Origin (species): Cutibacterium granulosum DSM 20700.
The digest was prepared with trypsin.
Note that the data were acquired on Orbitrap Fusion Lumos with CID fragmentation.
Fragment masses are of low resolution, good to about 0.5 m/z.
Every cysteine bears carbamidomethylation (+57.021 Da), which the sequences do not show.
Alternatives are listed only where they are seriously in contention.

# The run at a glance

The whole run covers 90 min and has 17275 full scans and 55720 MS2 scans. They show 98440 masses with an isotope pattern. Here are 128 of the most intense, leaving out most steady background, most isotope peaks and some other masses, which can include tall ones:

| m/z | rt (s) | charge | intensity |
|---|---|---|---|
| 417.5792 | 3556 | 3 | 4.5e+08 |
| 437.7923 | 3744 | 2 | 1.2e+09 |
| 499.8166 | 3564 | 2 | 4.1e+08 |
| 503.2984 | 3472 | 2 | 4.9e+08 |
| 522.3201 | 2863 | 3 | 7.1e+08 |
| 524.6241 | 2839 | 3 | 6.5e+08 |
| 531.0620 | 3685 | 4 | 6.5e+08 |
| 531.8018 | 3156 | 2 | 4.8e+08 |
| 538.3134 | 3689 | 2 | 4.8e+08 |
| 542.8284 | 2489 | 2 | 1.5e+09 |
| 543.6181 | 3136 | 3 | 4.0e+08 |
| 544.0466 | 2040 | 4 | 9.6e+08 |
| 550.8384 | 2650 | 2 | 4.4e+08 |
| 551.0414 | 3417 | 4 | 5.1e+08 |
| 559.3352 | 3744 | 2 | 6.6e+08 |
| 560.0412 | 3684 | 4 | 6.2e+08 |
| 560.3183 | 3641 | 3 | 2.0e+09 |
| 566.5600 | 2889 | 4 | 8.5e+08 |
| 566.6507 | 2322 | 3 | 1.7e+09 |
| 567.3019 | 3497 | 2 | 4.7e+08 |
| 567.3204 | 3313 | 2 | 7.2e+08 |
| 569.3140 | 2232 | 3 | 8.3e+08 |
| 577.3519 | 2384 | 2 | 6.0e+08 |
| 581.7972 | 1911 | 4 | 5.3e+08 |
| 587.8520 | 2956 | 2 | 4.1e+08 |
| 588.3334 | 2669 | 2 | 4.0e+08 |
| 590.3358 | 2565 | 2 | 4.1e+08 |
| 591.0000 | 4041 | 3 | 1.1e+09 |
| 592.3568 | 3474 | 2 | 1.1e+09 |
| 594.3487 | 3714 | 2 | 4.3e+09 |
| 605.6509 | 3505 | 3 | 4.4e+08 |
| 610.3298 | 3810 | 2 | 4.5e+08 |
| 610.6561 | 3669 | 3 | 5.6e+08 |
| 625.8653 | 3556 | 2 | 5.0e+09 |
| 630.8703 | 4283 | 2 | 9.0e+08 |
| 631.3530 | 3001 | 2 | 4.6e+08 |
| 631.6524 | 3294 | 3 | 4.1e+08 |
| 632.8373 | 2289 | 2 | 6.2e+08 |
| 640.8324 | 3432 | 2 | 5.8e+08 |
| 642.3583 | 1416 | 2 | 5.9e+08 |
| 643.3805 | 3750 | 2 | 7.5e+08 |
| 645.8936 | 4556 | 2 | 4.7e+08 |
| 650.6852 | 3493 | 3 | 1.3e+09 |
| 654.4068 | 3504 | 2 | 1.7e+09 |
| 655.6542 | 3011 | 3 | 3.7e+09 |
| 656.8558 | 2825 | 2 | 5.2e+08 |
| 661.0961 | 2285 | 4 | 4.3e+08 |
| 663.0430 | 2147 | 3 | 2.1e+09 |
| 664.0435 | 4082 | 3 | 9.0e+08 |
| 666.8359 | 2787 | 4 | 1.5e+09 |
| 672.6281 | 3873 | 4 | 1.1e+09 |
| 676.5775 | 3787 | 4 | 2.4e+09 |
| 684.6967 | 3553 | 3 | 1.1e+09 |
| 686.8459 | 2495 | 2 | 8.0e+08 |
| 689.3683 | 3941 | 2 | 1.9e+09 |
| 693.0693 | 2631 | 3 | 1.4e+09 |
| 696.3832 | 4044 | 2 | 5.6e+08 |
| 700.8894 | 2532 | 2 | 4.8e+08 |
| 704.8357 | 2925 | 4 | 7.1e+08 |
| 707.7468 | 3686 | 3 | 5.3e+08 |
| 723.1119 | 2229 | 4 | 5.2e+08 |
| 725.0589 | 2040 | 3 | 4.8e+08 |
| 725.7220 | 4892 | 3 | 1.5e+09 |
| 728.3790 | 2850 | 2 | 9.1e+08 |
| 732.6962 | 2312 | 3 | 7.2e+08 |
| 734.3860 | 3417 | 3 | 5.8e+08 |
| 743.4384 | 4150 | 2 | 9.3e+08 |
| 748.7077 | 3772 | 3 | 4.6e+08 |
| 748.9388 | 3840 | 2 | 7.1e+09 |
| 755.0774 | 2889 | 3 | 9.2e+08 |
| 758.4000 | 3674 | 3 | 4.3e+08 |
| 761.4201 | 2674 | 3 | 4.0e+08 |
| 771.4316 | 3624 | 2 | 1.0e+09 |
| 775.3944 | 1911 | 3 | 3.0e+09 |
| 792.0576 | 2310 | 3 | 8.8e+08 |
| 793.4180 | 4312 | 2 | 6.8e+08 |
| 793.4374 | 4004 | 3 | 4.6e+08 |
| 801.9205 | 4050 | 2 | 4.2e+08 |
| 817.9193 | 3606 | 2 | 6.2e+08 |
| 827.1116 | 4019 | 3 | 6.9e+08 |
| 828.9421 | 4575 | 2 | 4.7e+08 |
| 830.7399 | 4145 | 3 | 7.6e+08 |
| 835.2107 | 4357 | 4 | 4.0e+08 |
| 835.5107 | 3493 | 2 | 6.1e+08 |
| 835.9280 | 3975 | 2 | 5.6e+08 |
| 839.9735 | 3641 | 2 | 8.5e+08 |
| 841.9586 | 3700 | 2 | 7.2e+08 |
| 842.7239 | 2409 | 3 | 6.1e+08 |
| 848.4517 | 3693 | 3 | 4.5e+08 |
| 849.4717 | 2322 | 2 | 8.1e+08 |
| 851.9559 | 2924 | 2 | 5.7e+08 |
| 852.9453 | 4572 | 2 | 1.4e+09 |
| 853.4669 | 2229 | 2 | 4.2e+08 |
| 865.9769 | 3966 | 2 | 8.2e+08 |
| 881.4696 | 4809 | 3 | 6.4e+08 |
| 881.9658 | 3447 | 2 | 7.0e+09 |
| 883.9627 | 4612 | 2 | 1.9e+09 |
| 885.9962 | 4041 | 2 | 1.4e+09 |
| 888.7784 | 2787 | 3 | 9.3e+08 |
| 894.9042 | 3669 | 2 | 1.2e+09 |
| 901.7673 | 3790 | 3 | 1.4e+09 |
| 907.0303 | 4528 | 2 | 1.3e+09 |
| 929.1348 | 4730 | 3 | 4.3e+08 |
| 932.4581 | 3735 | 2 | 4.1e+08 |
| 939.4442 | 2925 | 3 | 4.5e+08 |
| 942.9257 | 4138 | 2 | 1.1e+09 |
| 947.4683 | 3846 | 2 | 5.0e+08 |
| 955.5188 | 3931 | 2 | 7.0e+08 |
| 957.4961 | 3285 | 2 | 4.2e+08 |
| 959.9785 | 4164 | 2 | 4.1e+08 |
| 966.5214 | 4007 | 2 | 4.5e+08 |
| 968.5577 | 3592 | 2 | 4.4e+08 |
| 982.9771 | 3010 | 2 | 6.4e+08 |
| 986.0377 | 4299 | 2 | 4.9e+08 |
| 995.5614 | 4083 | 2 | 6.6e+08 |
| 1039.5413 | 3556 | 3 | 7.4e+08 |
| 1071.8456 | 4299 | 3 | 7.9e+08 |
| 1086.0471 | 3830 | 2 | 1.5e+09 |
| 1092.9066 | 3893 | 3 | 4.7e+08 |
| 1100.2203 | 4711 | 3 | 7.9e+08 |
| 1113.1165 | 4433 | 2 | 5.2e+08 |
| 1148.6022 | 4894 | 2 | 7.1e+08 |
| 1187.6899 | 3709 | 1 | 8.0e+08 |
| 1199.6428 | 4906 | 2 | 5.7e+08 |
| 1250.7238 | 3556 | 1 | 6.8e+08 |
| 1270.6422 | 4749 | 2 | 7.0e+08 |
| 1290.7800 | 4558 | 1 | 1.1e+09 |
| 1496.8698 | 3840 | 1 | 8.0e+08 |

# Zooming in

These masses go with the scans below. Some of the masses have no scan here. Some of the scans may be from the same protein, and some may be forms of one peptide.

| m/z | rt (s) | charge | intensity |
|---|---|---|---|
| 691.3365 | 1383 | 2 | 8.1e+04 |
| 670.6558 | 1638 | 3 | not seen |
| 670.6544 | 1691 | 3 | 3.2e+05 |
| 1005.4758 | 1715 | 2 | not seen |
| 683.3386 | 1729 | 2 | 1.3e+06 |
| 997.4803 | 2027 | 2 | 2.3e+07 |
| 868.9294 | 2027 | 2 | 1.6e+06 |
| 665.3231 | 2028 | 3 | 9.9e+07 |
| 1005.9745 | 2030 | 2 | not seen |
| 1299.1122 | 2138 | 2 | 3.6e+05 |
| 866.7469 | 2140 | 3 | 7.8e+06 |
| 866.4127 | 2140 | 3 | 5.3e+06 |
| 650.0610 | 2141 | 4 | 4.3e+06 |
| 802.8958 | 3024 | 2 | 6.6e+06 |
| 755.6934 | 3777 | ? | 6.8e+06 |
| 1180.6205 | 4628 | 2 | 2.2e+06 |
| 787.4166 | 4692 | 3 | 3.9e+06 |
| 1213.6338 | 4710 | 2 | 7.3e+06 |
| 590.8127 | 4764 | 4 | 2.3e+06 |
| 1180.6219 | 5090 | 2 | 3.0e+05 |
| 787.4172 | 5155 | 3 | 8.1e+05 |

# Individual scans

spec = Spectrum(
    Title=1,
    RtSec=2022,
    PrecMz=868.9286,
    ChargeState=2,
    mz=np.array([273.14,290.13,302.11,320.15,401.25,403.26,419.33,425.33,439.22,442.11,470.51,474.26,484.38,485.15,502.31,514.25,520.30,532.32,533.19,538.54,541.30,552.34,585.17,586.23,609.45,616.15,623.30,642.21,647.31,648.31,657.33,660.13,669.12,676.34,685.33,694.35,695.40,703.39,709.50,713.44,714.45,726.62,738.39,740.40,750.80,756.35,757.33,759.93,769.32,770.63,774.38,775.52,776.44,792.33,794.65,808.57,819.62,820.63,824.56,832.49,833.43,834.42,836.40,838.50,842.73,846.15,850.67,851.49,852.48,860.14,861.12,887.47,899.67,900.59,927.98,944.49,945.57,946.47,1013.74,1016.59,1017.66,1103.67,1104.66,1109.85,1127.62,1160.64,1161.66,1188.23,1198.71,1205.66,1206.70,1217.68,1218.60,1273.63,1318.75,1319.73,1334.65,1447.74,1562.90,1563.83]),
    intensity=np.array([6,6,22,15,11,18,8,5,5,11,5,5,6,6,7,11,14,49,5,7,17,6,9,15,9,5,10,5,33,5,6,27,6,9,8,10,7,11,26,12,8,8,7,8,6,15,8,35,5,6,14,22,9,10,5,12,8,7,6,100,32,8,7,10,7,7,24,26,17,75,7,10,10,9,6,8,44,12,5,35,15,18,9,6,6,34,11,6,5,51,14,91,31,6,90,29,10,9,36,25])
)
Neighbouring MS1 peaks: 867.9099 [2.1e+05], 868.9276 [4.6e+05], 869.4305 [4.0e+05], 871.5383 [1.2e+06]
Peak identities: y2 +DR = 290.13 | y3 +I = 403.26 | y4 +E = 532.32 | y5 +D = 647.31 | y6 +K = 775.52 | y7 +G = 832.49 | y8 +L = 945.57 | y9 +A = 1016.59 | y10 +S = 1103.67 | y10++ = 552.34 | y11 +G = 1160.64 | y12 +G = 1217.68 | y12++ = 609.45 | y13 +T = 1318.75 | y13++ = 660.13 | y14++ +V = 709.50 | y15++ +T = 759.93 | b3 +SMT = 320.15 | b4 +V = 419.33 | b5 +T = 520.30 | b9 = 792.33 | b13 = 1205.66 | b14 +E = 1334.65 | b15 +I = 1447.74 | b16 +D = 1562.90 | y2-NH3 = 273.14 | y4-H2O = 514.25 | b3-H2O = 302.11 | b4-H2O = 401.25 | b5-H2O = 502.31 | b8-H2O = 703.39 | b9-H2O = 774.38 | b10-H2O = 887.47 | b11-H2O = 944.49 | parent-H2O++ = 860.14 | y4 M+1 = 533.19 | y5 M+1 = 648.31 | y6 M+1 = 776.44 | y7 M+1 = 833.43 | y8 M+1 = 946.47 | y9 M+1 = 1017.66 | y10 M+1 = 1104.66 | y11 M+1 = 1161.66 | b13 M+1 = 1206.70 | y12 M+1 = 1218.60 | y13 M+1 = 1319.73 | b16 M+1 = 1563.83
Peptide matches:
1. SMTVTGGSALGKDEIDR 0.99
Source protein: Chaperone protein DnaK (dnaK, U1FCX6)

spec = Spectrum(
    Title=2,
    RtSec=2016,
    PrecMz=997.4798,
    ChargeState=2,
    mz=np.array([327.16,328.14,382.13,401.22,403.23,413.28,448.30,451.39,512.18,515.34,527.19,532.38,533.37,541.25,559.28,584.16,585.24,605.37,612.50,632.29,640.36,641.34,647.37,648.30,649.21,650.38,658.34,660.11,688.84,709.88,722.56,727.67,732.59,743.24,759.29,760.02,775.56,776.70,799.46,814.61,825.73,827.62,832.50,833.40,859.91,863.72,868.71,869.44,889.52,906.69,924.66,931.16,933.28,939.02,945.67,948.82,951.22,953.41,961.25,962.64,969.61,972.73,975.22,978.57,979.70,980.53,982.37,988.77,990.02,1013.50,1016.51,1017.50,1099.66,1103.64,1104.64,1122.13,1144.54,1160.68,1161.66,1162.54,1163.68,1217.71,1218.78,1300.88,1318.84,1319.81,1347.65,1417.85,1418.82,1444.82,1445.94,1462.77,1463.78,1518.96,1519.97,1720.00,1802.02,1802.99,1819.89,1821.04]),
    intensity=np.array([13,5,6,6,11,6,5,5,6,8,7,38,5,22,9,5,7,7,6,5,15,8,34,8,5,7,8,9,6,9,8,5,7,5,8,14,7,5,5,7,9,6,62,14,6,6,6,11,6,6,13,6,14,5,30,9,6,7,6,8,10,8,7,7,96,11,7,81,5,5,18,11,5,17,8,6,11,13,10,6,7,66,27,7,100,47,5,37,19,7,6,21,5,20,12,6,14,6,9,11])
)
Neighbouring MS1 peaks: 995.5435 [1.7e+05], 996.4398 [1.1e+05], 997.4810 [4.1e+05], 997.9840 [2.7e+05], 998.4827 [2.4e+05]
Against scan 1, this peptide measures about 257.10 Da heavier. The two peak together, so the shorter may have broken off the longer in the ion source. Recurring here: scan 1's y8, y9, y10, y11, y12, y13, y13++ and y15++. Moved by the same mass: that scan's b13 to 1462.77 (b15 here), b16 to 1819.89 (b18 here).
Peak identities: y3 +IDR = 403.23 | y4 +E = 532.38 | y5 +D = 647.37 | y6 +K = 775.56 | y7 +G = 832.50 | y8 +L = 945.67 | y9 +A = 1016.51 | y10 +S = 1103.64 | y11 +G = 1160.68 | y12 +G = 1217.71 | y13 +T = 1318.84 | y13++ = 660.11 | y14 +V = 1417.85 | y15 +T = 1518.96 | y15++ = 760.02 | y16++ +M = 825.73 | y18++ +QS = 933.28 | b10 = 978.57 | b14 = 1347.65 | b15 +D = 1462.77 | b18 +EID = 1819.89 | y4-NH3 = 515.34 | y13-H2O = 1300.88 | y17-NH3 = 1720.00 | b3-H2O = 327.16 | b5-H2O = 559.28 | b6-H2O = 658.34 | b12-H2O = 1144.54 | b15-H2O = 1444.82 | a4 = 448.30 | parent-H2O++ = 988.77 | y4 M+1 = 533.37 | y5 M+1 = 648.30 | y7 M+1 = 833.40 | y9 M+1 = 1017.50 | y10 M+1 = 1104.64 | y11 M+1 = 1161.66 | y12 M+1 = 1218.78 | y13 M+1 = 1319.81 | y14 M+1 = 1418.82 | b15-H2O M+1 = 1445.94 | b15 M+1 = 1463.78 | y15 M+1 = 1519.97 | b18 M+1 = 1821.04
Peptide matches:
1. EQSMTVTGGSALGKDEIDR 0.99
Source protein: Chaperone protein DnaK (dnaK, U1FCX6)

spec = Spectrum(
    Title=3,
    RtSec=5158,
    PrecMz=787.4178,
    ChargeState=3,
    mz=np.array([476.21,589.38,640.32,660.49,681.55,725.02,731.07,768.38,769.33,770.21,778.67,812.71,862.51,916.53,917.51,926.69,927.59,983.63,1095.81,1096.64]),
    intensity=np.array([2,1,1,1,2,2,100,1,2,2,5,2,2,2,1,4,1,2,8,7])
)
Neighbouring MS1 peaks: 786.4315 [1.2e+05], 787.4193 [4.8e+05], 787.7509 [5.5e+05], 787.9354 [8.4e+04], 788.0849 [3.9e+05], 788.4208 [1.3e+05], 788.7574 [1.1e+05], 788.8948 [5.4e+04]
Peak identities: y14++ = 769.33 | y15++ +S = 812.71 | y17++ +EV = 926.69 | y20++ +PQI = 1095.81 | y20+++ = 731.07
Peptide matches:
1. GIPQIEVSFDIDAN(+0.98)GIVHVHAK 0.30
2. other 0.70
Source protein: Chaperone protein DnaK (dnaK, U1FCX6), if the peptide is right

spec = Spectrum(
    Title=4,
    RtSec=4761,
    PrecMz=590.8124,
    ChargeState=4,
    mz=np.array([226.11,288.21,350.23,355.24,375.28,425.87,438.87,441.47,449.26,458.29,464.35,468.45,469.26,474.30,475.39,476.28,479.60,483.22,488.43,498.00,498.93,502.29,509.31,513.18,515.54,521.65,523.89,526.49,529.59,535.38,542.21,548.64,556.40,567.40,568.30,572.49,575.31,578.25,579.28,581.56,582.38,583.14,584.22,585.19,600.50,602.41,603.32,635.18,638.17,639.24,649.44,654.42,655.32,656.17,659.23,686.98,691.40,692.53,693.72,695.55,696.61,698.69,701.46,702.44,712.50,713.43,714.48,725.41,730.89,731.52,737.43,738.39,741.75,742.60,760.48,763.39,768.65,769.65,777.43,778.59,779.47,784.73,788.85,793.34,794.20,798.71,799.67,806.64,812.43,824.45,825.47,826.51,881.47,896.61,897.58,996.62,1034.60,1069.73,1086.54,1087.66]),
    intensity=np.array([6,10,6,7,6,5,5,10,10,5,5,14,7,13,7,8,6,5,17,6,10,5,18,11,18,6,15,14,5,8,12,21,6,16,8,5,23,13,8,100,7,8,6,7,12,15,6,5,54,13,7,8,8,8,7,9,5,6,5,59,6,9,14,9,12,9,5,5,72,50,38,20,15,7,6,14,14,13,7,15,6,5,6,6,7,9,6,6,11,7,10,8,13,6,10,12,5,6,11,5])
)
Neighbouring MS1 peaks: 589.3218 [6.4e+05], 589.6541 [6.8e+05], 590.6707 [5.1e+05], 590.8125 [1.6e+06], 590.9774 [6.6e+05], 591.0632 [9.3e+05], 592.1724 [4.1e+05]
Peak identities: y3 +HAK = 355.24 | y9++ = 488.43 | y10++ +A = 523.89 | y11++ +D = 581.56 | y13++ +DI = 695.55 | y14+++ +F = 513.18 | y15++ +S = 812.43 | y15+++ = 542.21 | y16+++ +V = 575.31 | y19+++ +QIE = 698.69 | y20+++ +P = 730.89 | b5 = 509.31 | b7 +EV = 737.43 | b8 +S = 824.45 | b10 +FD = 1086.54 | b11++ +I = 600.50 | y12++ or b6 = 638.17 | y21+++ or y14++ = 768.65 | b7 M+1 = 738.39 | b10 M+1 = 1087.66
Peptide matches:
1. GIPQIEVSFDIDAN(+0.98)GIVHVHAK 0.65
2. other 0.35
Source protein: Chaperone protein DnaK (dnaK, U1FCX6), if the peptide is right

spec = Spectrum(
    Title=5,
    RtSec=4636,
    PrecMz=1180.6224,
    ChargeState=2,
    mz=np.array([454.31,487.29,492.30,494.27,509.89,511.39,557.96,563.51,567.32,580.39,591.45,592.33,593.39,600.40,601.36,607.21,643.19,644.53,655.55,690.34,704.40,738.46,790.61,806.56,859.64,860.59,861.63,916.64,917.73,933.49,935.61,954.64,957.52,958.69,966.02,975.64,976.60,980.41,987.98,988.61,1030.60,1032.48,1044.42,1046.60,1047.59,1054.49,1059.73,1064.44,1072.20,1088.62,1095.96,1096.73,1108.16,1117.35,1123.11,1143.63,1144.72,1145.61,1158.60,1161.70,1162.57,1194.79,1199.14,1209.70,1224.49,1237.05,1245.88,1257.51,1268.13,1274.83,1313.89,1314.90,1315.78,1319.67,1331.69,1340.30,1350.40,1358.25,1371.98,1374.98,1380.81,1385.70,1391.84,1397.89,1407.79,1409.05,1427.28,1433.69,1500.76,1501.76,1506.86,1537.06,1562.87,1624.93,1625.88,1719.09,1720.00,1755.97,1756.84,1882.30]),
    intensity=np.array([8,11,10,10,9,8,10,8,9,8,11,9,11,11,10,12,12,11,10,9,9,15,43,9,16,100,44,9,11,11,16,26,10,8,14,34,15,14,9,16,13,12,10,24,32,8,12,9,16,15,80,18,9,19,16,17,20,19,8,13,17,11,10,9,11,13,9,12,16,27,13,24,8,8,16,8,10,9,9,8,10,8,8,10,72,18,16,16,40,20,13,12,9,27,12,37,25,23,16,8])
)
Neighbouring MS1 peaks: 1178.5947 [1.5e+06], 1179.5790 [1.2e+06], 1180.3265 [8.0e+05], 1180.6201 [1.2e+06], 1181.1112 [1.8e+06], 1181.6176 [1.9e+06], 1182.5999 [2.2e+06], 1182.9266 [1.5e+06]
Peak identities: y4 = 454.31 | y5 +H = 591.45 | y6 +V = 690.34 | y8 +GI = 860.59 | y9 +N(+0.98) = 975.64 | y10 +A = 1046.60 | y11 +D = 1161.70 | y12 +I = 1274.83 | y20++ = 1095.96 | b13 = 1385.70 | b14 +N(+0.98) = 1500.76 | b5-NH3 = 492.30 | b8-H2O = 806.56 | b9-NH3 = 954.64 | y8 M+1 = 861.63 | y9 M+1 = 976.60 | b14 M+1 = 1501.76
Peptide matches:
1. GIPQIEVSFDIDAN(+0.98)GIVHVHAK 0.99
Source protein: Chaperone protein DnaK (dnaK, U1FCX6)

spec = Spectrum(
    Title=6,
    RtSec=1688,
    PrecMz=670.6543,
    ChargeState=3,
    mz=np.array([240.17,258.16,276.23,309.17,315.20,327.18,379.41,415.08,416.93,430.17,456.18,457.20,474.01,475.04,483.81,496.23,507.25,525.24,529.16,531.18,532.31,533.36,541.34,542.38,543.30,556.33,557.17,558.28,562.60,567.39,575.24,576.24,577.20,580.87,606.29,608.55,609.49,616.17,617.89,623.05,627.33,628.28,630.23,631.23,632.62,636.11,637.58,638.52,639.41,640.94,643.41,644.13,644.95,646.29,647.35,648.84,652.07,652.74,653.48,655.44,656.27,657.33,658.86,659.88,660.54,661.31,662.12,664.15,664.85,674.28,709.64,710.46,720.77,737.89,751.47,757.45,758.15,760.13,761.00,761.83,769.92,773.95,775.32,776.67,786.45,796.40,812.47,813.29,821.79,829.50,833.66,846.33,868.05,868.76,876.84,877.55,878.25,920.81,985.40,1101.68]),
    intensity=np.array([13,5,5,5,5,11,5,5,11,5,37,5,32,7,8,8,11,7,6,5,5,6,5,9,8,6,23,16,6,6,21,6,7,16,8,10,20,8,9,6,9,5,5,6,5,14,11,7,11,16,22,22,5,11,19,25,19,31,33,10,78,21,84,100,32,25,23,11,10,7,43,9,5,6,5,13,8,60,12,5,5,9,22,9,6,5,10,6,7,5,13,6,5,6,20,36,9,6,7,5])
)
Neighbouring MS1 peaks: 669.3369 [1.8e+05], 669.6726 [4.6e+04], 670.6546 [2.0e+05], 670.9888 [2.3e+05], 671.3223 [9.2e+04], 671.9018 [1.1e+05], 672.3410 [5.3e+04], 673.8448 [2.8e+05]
Relative to scan 2, the neutral mass is about 16.00 Da heavier. The peaks in common include scan 2's y4, y5, y6, y13++ and y15++. Moved by the same mass, divided by the ion's charge: that scan's y16++ to 833.66.
Peak identities: y4 = 532.31 | y5 +D = 647.35 | y6 +K = 775.32 | y13++ = 659.88 | y14++ +V = 709.64 | y15++ +T = 760.13 | y15+++ = 507.25 | y16++ +M(+15.99) = 833.66 | y17++ +S = 876.84 | b2 +EQ = 258.16 | b11++ = 533.36 | y5-NH3 = 630.23 | y6-H2O = 757.45 | b2-H2O = 240.17 | b3-H2O = 327.18 | b5-H2O = 575.24 | b6-H2O = 674.28 | y11++ or b12-H2O++ = 580.87 | y12++ or b13-H2O++ = 609.49 | parent-H2O+++ = 664.85
Peptide matches:
1. EQSM(+15.99)TVTGGSALGKDEIDR 0.99
Source protein: Chaperone protein DnaK (dnaK, U1FCX6)

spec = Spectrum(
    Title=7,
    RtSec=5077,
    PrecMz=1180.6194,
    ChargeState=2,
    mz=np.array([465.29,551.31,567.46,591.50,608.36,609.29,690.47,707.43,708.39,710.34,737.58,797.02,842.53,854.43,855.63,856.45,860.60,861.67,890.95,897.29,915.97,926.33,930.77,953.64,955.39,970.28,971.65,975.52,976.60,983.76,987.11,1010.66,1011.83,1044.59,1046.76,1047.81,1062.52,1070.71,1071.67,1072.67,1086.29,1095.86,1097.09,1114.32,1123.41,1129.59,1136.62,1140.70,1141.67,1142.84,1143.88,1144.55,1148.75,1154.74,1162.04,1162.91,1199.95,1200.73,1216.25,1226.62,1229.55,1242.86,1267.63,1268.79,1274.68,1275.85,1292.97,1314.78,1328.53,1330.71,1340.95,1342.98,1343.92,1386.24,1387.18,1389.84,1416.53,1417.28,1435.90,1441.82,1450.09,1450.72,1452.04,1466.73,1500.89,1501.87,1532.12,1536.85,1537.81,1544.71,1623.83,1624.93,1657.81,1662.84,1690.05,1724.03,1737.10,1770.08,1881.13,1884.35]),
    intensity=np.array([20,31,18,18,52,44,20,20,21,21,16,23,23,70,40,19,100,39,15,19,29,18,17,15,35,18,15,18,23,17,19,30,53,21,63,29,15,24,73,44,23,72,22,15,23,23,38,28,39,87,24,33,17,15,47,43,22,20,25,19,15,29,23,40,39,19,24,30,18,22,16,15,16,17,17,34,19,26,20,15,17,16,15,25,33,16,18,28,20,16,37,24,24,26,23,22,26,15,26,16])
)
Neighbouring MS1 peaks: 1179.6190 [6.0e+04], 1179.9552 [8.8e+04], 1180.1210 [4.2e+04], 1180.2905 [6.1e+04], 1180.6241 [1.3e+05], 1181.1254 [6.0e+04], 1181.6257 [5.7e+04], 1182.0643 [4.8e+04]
The same precursor as scan 5, but 7 min later. Recurring here: scan 5's y5, y6, y8, y9, y10, y11, y12 and y20++.
Peak identities: y5 = 591.50 | y6 +V = 690.47 | y8 +GI = 860.60 | y9 +N(+0.98) = 975.52 | y10 +A = 1046.76 | y11 +D = 1162.04 | y12 +I = 1274.68 | y13 +D = 1389.84 | y14 +F = 1536.85 | y15 +S = 1623.83 | y20++ = 1095.86 | b7 = 737.58 | b9 +SF = 971.65 | b12 +DID = 1314.78 | b14 +AN(+0.98) = 1500.89 | b17 +GIV = 1770.08 | y8-H2O = 842.53 | b9-H2O = 953.64 | y8 M+1 = 861.67 | y10 M+1 = 1047.81 | y11 M+1 = 1162.91 | y12 M+1 = 1275.85 | b14 M+1 = 1501.87 | y14 M+1 = 1537.81 | y15 M+1 = 1624.93
Peptide matches:
1. GIPQIEVSFDIDAN(+0.98)GIVHVHAK 0.99
Source protein: Chaperone protein DnaK (dnaK, U1FCX6)

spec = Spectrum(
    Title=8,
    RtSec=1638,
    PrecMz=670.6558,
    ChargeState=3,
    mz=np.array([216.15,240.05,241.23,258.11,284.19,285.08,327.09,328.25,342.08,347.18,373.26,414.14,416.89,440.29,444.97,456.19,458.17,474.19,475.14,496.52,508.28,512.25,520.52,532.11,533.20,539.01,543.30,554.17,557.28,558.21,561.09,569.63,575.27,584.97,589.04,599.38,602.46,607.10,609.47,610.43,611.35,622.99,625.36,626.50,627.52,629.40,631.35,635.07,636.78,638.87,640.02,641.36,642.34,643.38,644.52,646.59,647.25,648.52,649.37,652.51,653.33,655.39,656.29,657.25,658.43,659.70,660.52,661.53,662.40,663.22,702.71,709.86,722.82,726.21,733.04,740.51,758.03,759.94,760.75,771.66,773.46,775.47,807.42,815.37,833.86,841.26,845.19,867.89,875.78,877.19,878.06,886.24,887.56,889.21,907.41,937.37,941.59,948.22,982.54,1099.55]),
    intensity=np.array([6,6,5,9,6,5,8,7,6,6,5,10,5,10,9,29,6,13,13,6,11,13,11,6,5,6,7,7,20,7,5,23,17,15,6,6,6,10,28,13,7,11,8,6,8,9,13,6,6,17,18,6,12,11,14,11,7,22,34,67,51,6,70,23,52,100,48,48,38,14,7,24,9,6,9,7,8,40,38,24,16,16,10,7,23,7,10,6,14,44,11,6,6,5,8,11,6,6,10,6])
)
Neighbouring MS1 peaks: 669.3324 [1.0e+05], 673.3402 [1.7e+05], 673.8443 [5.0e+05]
The same precursor as scan 6. Shared peaks include scan 6's b2, y5, y6, y13++, y14++, y15++, y16++ and y17++.
Peak identities: y5 = 647.25 | y6 +K = 775.47 | y13++ = 659.70 | y14++ +V = 709.86 | y15++ +T = 759.94 | y16++ +M(+15.99) = 833.86 | y17++ +S = 877.19 | b2 +EQ = 258.11 | b9 = 907.41 | y7-NH3 = 815.37 | b3-H2O = 327.09 | b4-H2O = 474.19 | b4-NH3 = 475.14 | b5-H2O = 575.27 | y12++ or b13-H2O++ = 609.47
Peptide matches:
1. EQSM(+15.99)TVTGGSALGKDEIDR 0.99
Source protein: Chaperone protein DnaK (dnaK, U1FCX6)

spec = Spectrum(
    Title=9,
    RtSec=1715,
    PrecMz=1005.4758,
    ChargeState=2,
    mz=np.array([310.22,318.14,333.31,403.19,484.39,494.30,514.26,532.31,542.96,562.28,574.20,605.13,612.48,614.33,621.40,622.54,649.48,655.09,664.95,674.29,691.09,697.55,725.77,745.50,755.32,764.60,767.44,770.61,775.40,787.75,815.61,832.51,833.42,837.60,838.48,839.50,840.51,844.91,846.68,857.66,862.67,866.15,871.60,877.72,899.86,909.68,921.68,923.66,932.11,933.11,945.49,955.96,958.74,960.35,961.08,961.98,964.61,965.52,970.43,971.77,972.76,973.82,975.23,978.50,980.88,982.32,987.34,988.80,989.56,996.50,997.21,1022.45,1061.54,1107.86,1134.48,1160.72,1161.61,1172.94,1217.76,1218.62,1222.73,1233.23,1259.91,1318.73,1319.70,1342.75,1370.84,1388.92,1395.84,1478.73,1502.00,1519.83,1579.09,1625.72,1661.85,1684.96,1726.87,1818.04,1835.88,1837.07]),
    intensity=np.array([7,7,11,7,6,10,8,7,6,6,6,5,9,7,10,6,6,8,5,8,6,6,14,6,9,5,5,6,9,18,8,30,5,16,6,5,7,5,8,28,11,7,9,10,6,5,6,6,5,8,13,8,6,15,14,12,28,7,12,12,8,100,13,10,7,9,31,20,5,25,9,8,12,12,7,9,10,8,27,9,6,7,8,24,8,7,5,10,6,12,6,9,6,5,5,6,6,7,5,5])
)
Compared with scan 2, this peptide measures about 15.99 Da heavier. Shared peaks include scan 2's y3, y4, y7, y8, y11, y12 and y13. Moved by the same mass: that scan's b15 to 1478.73, b18 to 1835.88.
Peak identities: y3 +IDR = 403.19 | y4 +E = 532.31 | y7 +GKD = 832.51 | y8 +L = 945.49 | y11 +GSA = 1160.72 | y12 +G = 1217.76 | y13 +T = 1318.73 | b15 = 1478.73 | b18 +EID = 1835.88 | y4-H2O = 514.26 | b6-H2O = 674.29 | b12-NH3 = 1161.61 | b7-H2O or y6 = 775.40 | parent-H2O++ = 996.50 | y13 M+1 = 1319.70 | b18 M+1 = 1837.07
Peptide matches:
1. EQSM(+15.99)TVTGGSALGKDEIDR 0.99
Source protein: Chaperone protein DnaK (dnaK, U1FCX6)

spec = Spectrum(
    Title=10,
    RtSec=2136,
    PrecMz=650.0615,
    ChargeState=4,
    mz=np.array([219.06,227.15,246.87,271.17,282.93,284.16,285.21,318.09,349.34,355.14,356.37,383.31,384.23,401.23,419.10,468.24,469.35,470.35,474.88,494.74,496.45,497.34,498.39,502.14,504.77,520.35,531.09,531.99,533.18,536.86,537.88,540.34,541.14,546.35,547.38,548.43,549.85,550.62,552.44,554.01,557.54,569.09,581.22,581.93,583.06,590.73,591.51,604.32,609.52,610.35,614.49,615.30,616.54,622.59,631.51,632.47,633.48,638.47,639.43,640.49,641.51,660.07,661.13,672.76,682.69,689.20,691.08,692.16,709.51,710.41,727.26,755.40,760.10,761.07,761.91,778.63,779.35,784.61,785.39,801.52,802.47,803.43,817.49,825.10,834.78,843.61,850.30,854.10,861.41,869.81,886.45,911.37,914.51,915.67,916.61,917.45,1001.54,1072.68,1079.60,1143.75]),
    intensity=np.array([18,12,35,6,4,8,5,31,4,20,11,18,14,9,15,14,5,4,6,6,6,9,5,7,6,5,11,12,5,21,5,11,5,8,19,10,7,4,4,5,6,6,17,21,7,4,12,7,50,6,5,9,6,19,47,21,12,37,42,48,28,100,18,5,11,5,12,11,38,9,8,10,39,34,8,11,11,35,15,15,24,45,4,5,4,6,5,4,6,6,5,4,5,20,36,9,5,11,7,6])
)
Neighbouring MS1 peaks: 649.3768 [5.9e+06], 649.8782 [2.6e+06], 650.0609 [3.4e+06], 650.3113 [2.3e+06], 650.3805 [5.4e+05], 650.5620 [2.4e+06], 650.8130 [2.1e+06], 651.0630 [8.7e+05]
Relative to scan 1, this peptide measures about 860.37 Da heavier. Shared peaks include scan 1's y12++, y13++, y14++ and y15++.
Peak identities: y12++ = 609.52 | y13++ +T = 660.07 | y14++ +V = 709.51 | y15++ +T = 760.10 | y18+++ +QSM = 622.59 | y21+++ +GKE = 727.26 | y23+++ +AT = 784.61 | b2 +DM = 246.87 | b3 +A = 318.09 | b4 +T = 419.10 | b6 +GK = 604.32 | b8 +EQ = 861.41 | b10 +SM = 1079.60 | b10++ = 540.34 | b12++ +TV = 640.49 | b13++ +T = 691.08 | b12-H2O++ = 631.51 | a2 = 219.06
Peptide matches:
1. DMATGKEQSMTVTGGSALGKDEIDR 0.99
Source protein: Chaperone protein DnaK (dnaK, U1FCX6)

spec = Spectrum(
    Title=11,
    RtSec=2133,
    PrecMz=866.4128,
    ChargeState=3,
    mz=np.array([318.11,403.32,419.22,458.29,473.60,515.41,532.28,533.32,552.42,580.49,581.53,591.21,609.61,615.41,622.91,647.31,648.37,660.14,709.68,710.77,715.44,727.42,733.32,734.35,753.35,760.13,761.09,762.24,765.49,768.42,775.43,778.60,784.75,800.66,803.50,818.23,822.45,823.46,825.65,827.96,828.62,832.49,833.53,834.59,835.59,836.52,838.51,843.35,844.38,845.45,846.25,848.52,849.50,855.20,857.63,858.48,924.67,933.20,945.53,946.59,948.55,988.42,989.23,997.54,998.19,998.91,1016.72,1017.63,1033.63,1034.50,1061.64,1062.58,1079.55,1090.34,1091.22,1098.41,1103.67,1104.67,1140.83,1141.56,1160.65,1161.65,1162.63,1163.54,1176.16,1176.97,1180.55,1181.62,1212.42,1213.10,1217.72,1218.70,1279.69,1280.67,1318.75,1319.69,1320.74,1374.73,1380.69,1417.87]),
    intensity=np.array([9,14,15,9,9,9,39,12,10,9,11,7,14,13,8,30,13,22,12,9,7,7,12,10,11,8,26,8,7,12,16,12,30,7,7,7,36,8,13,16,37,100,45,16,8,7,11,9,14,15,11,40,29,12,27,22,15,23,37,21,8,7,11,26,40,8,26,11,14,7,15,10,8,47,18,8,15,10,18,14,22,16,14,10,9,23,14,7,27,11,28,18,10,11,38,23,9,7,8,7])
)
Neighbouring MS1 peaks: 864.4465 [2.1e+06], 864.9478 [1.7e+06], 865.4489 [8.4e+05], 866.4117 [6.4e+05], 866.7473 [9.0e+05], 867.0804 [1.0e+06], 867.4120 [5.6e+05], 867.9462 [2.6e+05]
The same neutral mass as scan 10, at another charge and at about the same time. The peaks in common include scan 10's b4, b10, y12++, y13++, y14++, y15++, y21+++ and y23+++.
Peak identities: y3 +IDR = 403.32 | y4 +E = 532.28 | y5 +D = 647.31 | y6 +K = 775.43 | y7 +G = 832.49 | y8 +L = 945.53 | y9 +A = 1016.72 | y10 +S = 1103.67 | y10++ = 552.42 | y11 +G = 1160.65 | y12 +G = 1217.72 | y12++ = 609.61 | y13 +T = 1318.75 | y13++ = 660.14 | y14 +V = 1417.87 | y14++ = 709.68 | y15++ +T = 760.13 | y16++ +M = 825.65 | y18++ +QS = 933.20 | y19++ +E = 997.54 | y20++ +K = 1061.64 | y21++ +G = 1090.34 | y21+++ = 727.42 | y22++ +T = 1140.83 | y23++ +A = 1176.16 | y23+++ = 784.75 | b3 +DMA = 318.11 | b4 +T = 419.22 | b7 +GKE = 733.32 | b9 +QS = 948.55 | b10 +M = 1079.55 | b11 +T = 1180.55 | b12 +V = 1279.69 | b13 +T = 1380.69 | b21++ = 1033.63 | b22++ +E = 1098.41 | b24++ +ID = 1212.42 | b7-H2O = 715.44 | b8-NH3 = 844.38 | y14+++ or y8++ = 473.60 | y4 M+1 = 533.32 | y5 M+1 = 648.37 | y7 M+1 = 833.53 | y8 M+1 = 946.59 | y9 M+1 = 1017.63 | y10 M+1 = 1104.67 | y11 M+1 = 1161.65 | b11 M+1 = 1181.62 | y12 M+1 = 1218.70 | y13 M+1 = 1319.69
Peptide matches:
1. DMATGKEQSMTVTGGSALGKDEIDR 0.99
Source protein: Chaperone protein DnaK (dnaK, U1FCX6)

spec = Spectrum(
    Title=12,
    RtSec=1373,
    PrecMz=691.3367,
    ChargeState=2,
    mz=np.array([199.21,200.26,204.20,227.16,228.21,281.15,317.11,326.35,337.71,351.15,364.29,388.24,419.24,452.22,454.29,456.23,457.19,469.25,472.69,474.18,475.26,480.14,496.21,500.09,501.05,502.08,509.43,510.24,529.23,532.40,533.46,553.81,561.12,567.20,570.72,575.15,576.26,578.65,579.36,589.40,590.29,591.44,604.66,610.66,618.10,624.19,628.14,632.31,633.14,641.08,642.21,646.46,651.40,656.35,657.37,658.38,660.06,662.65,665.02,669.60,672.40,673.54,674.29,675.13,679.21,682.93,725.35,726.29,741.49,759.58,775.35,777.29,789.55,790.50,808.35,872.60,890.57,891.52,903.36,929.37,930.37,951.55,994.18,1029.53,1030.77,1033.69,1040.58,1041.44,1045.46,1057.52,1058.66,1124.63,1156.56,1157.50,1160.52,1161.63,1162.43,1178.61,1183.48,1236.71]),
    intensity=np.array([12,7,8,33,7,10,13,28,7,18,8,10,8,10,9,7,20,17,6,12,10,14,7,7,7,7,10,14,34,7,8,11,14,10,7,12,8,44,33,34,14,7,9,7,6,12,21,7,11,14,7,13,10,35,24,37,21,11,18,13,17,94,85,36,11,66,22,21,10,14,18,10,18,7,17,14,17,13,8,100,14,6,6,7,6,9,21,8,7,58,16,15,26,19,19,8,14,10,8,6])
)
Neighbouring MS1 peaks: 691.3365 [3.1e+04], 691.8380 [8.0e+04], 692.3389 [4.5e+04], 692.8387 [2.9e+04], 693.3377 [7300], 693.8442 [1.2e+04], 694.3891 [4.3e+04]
Against scan 9, this peptide measures about 628.28 Da lighter. Moved by the same mass: that scan's y7 to 204.20 (y2 here), y11 to 532.40 (y6 here), y12 to 589.40 (y7 here).
Peak identities: y2 +GK = 204.20 | y4 +AL = 388.24 | y6 +GS = 532.40 | y7 +G = 589.40 | y9 +VT = 789.55 | y10 +T = 890.57 | y12 +SM(+15.99) = 1124.63 | b12 = 1178.61 | y5-H2O = 457.19 | y8-H2O = 672.40 | b4-H2O = 474.18 | b5-H2O = 575.15 | b6-H2O = 674.29 | b7-H2O = 775.35 | b12-H2O = 1160.52 | a3 or y3 = 317.11 | y7 M+1 = 590.29 | b6-H2O M+1 = 675.13 | y9 M+1 = 790.50
Peptide matches:
1. EQSM(+15.99)TVTGGSALGK 0.99
Source protein: Chaperone protein DnaK (dnaK, U1FCX6)

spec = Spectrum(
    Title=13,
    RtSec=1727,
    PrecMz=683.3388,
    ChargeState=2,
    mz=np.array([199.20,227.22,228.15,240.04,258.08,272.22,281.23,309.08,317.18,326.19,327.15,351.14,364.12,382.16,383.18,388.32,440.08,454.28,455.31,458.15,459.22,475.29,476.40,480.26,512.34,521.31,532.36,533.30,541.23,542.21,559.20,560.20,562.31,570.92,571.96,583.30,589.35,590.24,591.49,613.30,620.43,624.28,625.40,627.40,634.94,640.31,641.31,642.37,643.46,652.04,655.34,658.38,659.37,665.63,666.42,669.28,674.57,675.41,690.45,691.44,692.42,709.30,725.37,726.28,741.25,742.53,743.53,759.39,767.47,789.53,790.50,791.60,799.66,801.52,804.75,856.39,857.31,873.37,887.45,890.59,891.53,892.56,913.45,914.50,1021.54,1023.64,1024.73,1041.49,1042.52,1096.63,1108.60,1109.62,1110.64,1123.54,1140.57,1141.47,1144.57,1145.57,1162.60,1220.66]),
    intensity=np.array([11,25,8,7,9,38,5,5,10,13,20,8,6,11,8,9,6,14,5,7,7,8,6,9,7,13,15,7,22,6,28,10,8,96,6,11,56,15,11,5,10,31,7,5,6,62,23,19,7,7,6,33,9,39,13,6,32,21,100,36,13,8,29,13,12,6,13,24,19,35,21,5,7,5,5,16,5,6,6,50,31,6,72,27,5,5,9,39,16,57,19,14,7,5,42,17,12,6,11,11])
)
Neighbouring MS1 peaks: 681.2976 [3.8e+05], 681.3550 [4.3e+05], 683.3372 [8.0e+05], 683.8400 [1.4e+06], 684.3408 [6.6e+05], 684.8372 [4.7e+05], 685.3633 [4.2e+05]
Compared with scan 12, this peptide measures about 16.00 Da lighter. Recurring here: that scan's y4, y6, y7, y9 and y10. Moved by the same mass: scan 12's b12 to 1162.60, y12 to 1108.60.
Peak identities: y4 = 388.32 | y5 +S = 475.29 | y6 +G = 532.36 | y7 +G = 589.35 | y8 +T = 690.45 | y9 +V = 789.53 | y10 +T = 890.59 | y12 +SM = 1108.60 | b2 +EQ = 258.08 | b12 = 1162.60 | b3-H2O = 327.15 | b4-H2O = 458.15 | b5-H2O = 559.20 | b6-H2O = 658.38 | b7-H2O = 759.39 | b9-H2O = 873.37 | b12-H2O = 1144.57 | a3 = 317.18 | parent-H2O++ = 674.57 | y7 M+1 = 590.24 | y8 M+1 = 691.44 | y9 M+1 = 790.50 | y12 M+1 = 1109.62
Peptide matches:
1. EQSMTVTGGSALGK 0.99
Source protein: Chaperone protein DnaK (dnaK, U1FCX6)

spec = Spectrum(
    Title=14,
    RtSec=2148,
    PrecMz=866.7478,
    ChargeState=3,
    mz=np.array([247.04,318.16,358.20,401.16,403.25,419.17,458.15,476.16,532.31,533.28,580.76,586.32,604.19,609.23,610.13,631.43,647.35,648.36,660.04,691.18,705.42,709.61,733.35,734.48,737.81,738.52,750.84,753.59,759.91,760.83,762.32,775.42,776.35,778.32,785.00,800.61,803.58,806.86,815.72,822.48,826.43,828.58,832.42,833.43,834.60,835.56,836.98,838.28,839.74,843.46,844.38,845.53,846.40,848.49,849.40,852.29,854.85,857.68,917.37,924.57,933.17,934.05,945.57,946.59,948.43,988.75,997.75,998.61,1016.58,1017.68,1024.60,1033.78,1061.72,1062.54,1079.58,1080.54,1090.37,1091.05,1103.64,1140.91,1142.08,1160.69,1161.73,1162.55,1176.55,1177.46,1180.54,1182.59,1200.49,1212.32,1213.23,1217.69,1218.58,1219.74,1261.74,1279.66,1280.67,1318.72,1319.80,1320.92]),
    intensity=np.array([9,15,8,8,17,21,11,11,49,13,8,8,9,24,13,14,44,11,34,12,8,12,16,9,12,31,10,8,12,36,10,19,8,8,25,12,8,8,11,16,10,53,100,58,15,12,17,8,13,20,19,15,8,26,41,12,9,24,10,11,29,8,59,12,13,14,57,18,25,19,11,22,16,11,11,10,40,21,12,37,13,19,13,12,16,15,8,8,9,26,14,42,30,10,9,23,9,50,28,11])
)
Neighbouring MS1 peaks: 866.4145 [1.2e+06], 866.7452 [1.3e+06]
Peak identities: y3 +IDR = 403.25 | y4 +E = 532.31 | y5 +D = 647.35 | y6 +K = 775.42 | y7 +G = 832.42 | y8 +L = 945.57 | y9 +A = 1016.58 | y10 +S = 1103.64 | y11 +G = 1160.69 | y12 +G = 1217.69 | y13 +T = 1318.72 | y13++ = 660.04 | y14++ +V = 709.61 | y15++ +T = 759.91 | y18++ +QSM = 933.17 | y19++ +E = 997.75 | y20++ +K = 1061.72 | y21++ +G = 1090.37 | y22++ +T = 1140.91 | y22+++ = 760.83 | b2 +DM = 247.04 | b3 +A = 318.16 | b4 +T = 419.17 | b5 +G = 476.16 | b7 +KE = 733.35 | b9 +QS = 948.43 | b10 +M = 1079.58 | b11 +T = 1180.54 | b12 +V = 1279.66 | b21++ = 1033.78 | b24++ +EID = 1212.32 | b4-H2O = 401.16 | b6-H2O = 586.32 | b7-H2O++ = 358.20 | b8-H2O = 843.46 | a7 = 705.42 | y4 M+1 = 533.28 | y5 M+1 = 648.36 | b7 M+1 = 734.48 | y6 M+1 = 776.35 | y7 M+1 = 833.43 | y8 M+1 = 946.59 | y9 M+1 = 1017.68 | y11 M+1 = 1161.73 | y12 M+1 = 1218.58 | b12 M+1 = 1280.67 | y13 M+1 = 1319.80
Peptide matches:
1. DMATGKEQSMTVTGGSALGKDEIDR at M+1 0.99
Source protein: Chaperone protein DnaK (dnaK, U1FCX6)

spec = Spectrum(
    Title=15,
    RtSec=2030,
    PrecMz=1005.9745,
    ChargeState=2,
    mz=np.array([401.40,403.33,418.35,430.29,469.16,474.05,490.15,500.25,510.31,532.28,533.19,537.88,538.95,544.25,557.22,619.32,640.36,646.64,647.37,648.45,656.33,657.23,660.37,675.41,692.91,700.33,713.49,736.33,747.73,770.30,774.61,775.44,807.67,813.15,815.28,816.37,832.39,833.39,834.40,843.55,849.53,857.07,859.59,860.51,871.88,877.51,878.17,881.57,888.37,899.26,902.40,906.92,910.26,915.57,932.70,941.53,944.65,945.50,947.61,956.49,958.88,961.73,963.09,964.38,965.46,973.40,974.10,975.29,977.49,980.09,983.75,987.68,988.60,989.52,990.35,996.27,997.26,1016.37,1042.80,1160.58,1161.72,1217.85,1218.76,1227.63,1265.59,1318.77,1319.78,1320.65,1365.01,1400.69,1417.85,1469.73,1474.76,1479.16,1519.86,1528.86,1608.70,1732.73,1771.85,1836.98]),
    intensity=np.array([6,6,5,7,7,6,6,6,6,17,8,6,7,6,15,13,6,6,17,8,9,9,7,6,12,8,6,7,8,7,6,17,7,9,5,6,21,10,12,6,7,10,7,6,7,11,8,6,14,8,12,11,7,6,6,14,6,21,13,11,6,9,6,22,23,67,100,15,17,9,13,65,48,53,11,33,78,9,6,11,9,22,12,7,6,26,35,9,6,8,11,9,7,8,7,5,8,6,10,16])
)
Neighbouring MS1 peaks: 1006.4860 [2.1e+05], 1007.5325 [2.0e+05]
Relative to scan 6, the neutral mass is about 0.99 Da heavier. The peaks in common include that scan's y4, y5 and y6.
Peak identities: y3 +IDR = 403.33 | y4 +E = 532.28 | y5 +D = 647.37 | y6 +K = 775.44 | y7 +G = 832.39 | y8 +L = 945.50 | y9 +A = 1016.37 | y11 +GS = 1160.58 | y12 +G = 1217.85 | y13 +T = 1318.77 | y14 +V = 1417.85 | y18++ = 941.53 | b16 = 1608.70 | b18 +ID = 1836.98 | y14-NH3 = 1400.69 | b6-H2O = 675.41 | b8-NH3 = 834.40 | b10-H2O = 977.49 | parent-H2O++ = 997.26 | y4 M+1 = 533.19 | y5 M+1 = 648.45 | y11 M+1 = 1161.72 | y12 M+1 = 1218.76
Peptide matches:
1. EQ(+0.98)SM(+15.99)TVTGGSALGKDEIDR 0.90
Source protein: Chaperone protein DnaK (dnaK, U1FCX6)

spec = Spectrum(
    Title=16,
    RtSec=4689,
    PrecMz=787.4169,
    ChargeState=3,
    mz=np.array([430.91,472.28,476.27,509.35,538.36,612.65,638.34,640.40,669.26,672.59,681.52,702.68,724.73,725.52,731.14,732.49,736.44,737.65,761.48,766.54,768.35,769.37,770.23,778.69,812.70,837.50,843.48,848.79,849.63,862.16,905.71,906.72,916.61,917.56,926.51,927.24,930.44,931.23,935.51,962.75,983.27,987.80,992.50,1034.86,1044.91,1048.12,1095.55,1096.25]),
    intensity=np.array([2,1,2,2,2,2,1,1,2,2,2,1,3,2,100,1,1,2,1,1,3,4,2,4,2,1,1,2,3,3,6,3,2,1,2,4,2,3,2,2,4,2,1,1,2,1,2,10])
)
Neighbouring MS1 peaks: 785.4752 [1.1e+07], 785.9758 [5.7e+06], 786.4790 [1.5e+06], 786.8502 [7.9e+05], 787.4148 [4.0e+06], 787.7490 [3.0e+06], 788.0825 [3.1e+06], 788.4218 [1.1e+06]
Peak identities: y16++ = 862.16 | y17++ +E = 926.51 | y18++ +I = 983.27 | y20+++ +PQ = 731.14
Peptide matches:
1. GIPQIEVSFDIDAN(+0.98)GIVHVHAK 0.60
2. other 0.40
Source protein: Chaperone protein DnaK (dnaK, U1FCX6), if the peptide is right

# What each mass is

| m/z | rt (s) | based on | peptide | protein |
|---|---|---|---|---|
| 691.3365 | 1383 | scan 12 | EQSM(+15.99)TVTGGSALGK | dnaK |
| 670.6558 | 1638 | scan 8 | EQSM(+15.99)TVTGGSALGKDEIDR | dnaK |
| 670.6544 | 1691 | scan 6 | EQSM(+15.99)TVTGGSALGKDEIDR | dnaK |
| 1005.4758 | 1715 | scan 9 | EQSM(+15.99)TVTGGSALGKDEIDR | dnaK |
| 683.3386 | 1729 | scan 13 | EQSMTVTGGSALGK | dnaK |
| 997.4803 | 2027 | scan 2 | EQSMTVTGGSALGKDEIDR | dnaK |
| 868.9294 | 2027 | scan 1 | SMTVTGGSALGKDEIDR | dnaK |
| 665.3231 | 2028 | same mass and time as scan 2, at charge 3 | EQSMTVTGGSALGKDEIDR | dnaK |
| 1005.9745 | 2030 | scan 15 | EQ(+0.98)SM(+15.99)TVTGGSALGKDEIDR | dnaK |
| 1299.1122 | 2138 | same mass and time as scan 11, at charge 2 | DMATGKEQSMTVTGGSALGKDEIDR | dnaK |
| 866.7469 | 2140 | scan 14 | DMATGKEQSMTVTGGSALGKDEIDR at M+1 | dnaK |
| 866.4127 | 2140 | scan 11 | DMATGKEQSMTVTGGSALGKDEIDR | dnaK |
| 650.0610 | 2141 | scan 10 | DMATGKEQSMTVTGGSALGKDEIDR | dnaK |
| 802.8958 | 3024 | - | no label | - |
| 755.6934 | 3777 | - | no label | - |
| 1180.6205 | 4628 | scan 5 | GIPQIEVSFDIDAN(+0.98)GIVHVHAK | dnaK |
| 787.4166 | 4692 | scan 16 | GIPQIEVSFDIDAN(+0.98)GIVHVHAK (uncertain) | dnaK, if the peptide is right |
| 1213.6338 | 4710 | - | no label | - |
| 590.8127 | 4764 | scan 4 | GIPQIEVSFDIDAN(+0.98)GIVHVHAK (uncertain) | dnaK, if the peptide is right |
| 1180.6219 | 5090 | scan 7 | GIPQIEVSFDIDAN(+0.98)GIVHVHAK | dnaK |
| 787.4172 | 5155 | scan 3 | GIPQIEVSFDIDAN(+0.98)GIVHVHAK (only a guess) | dnaK, if the peptide is right |

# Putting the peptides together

- Scans 1, 2, 5, 6, 7, 8, 9, 10, 11, 12, 13, 14 and 15: 5 peptides of Chaperone protein DnaK (dnaK, U1FCX6). These scans cover residues 440-486 of its 615 residues. Scans 3, 4 and 16 may belong here too.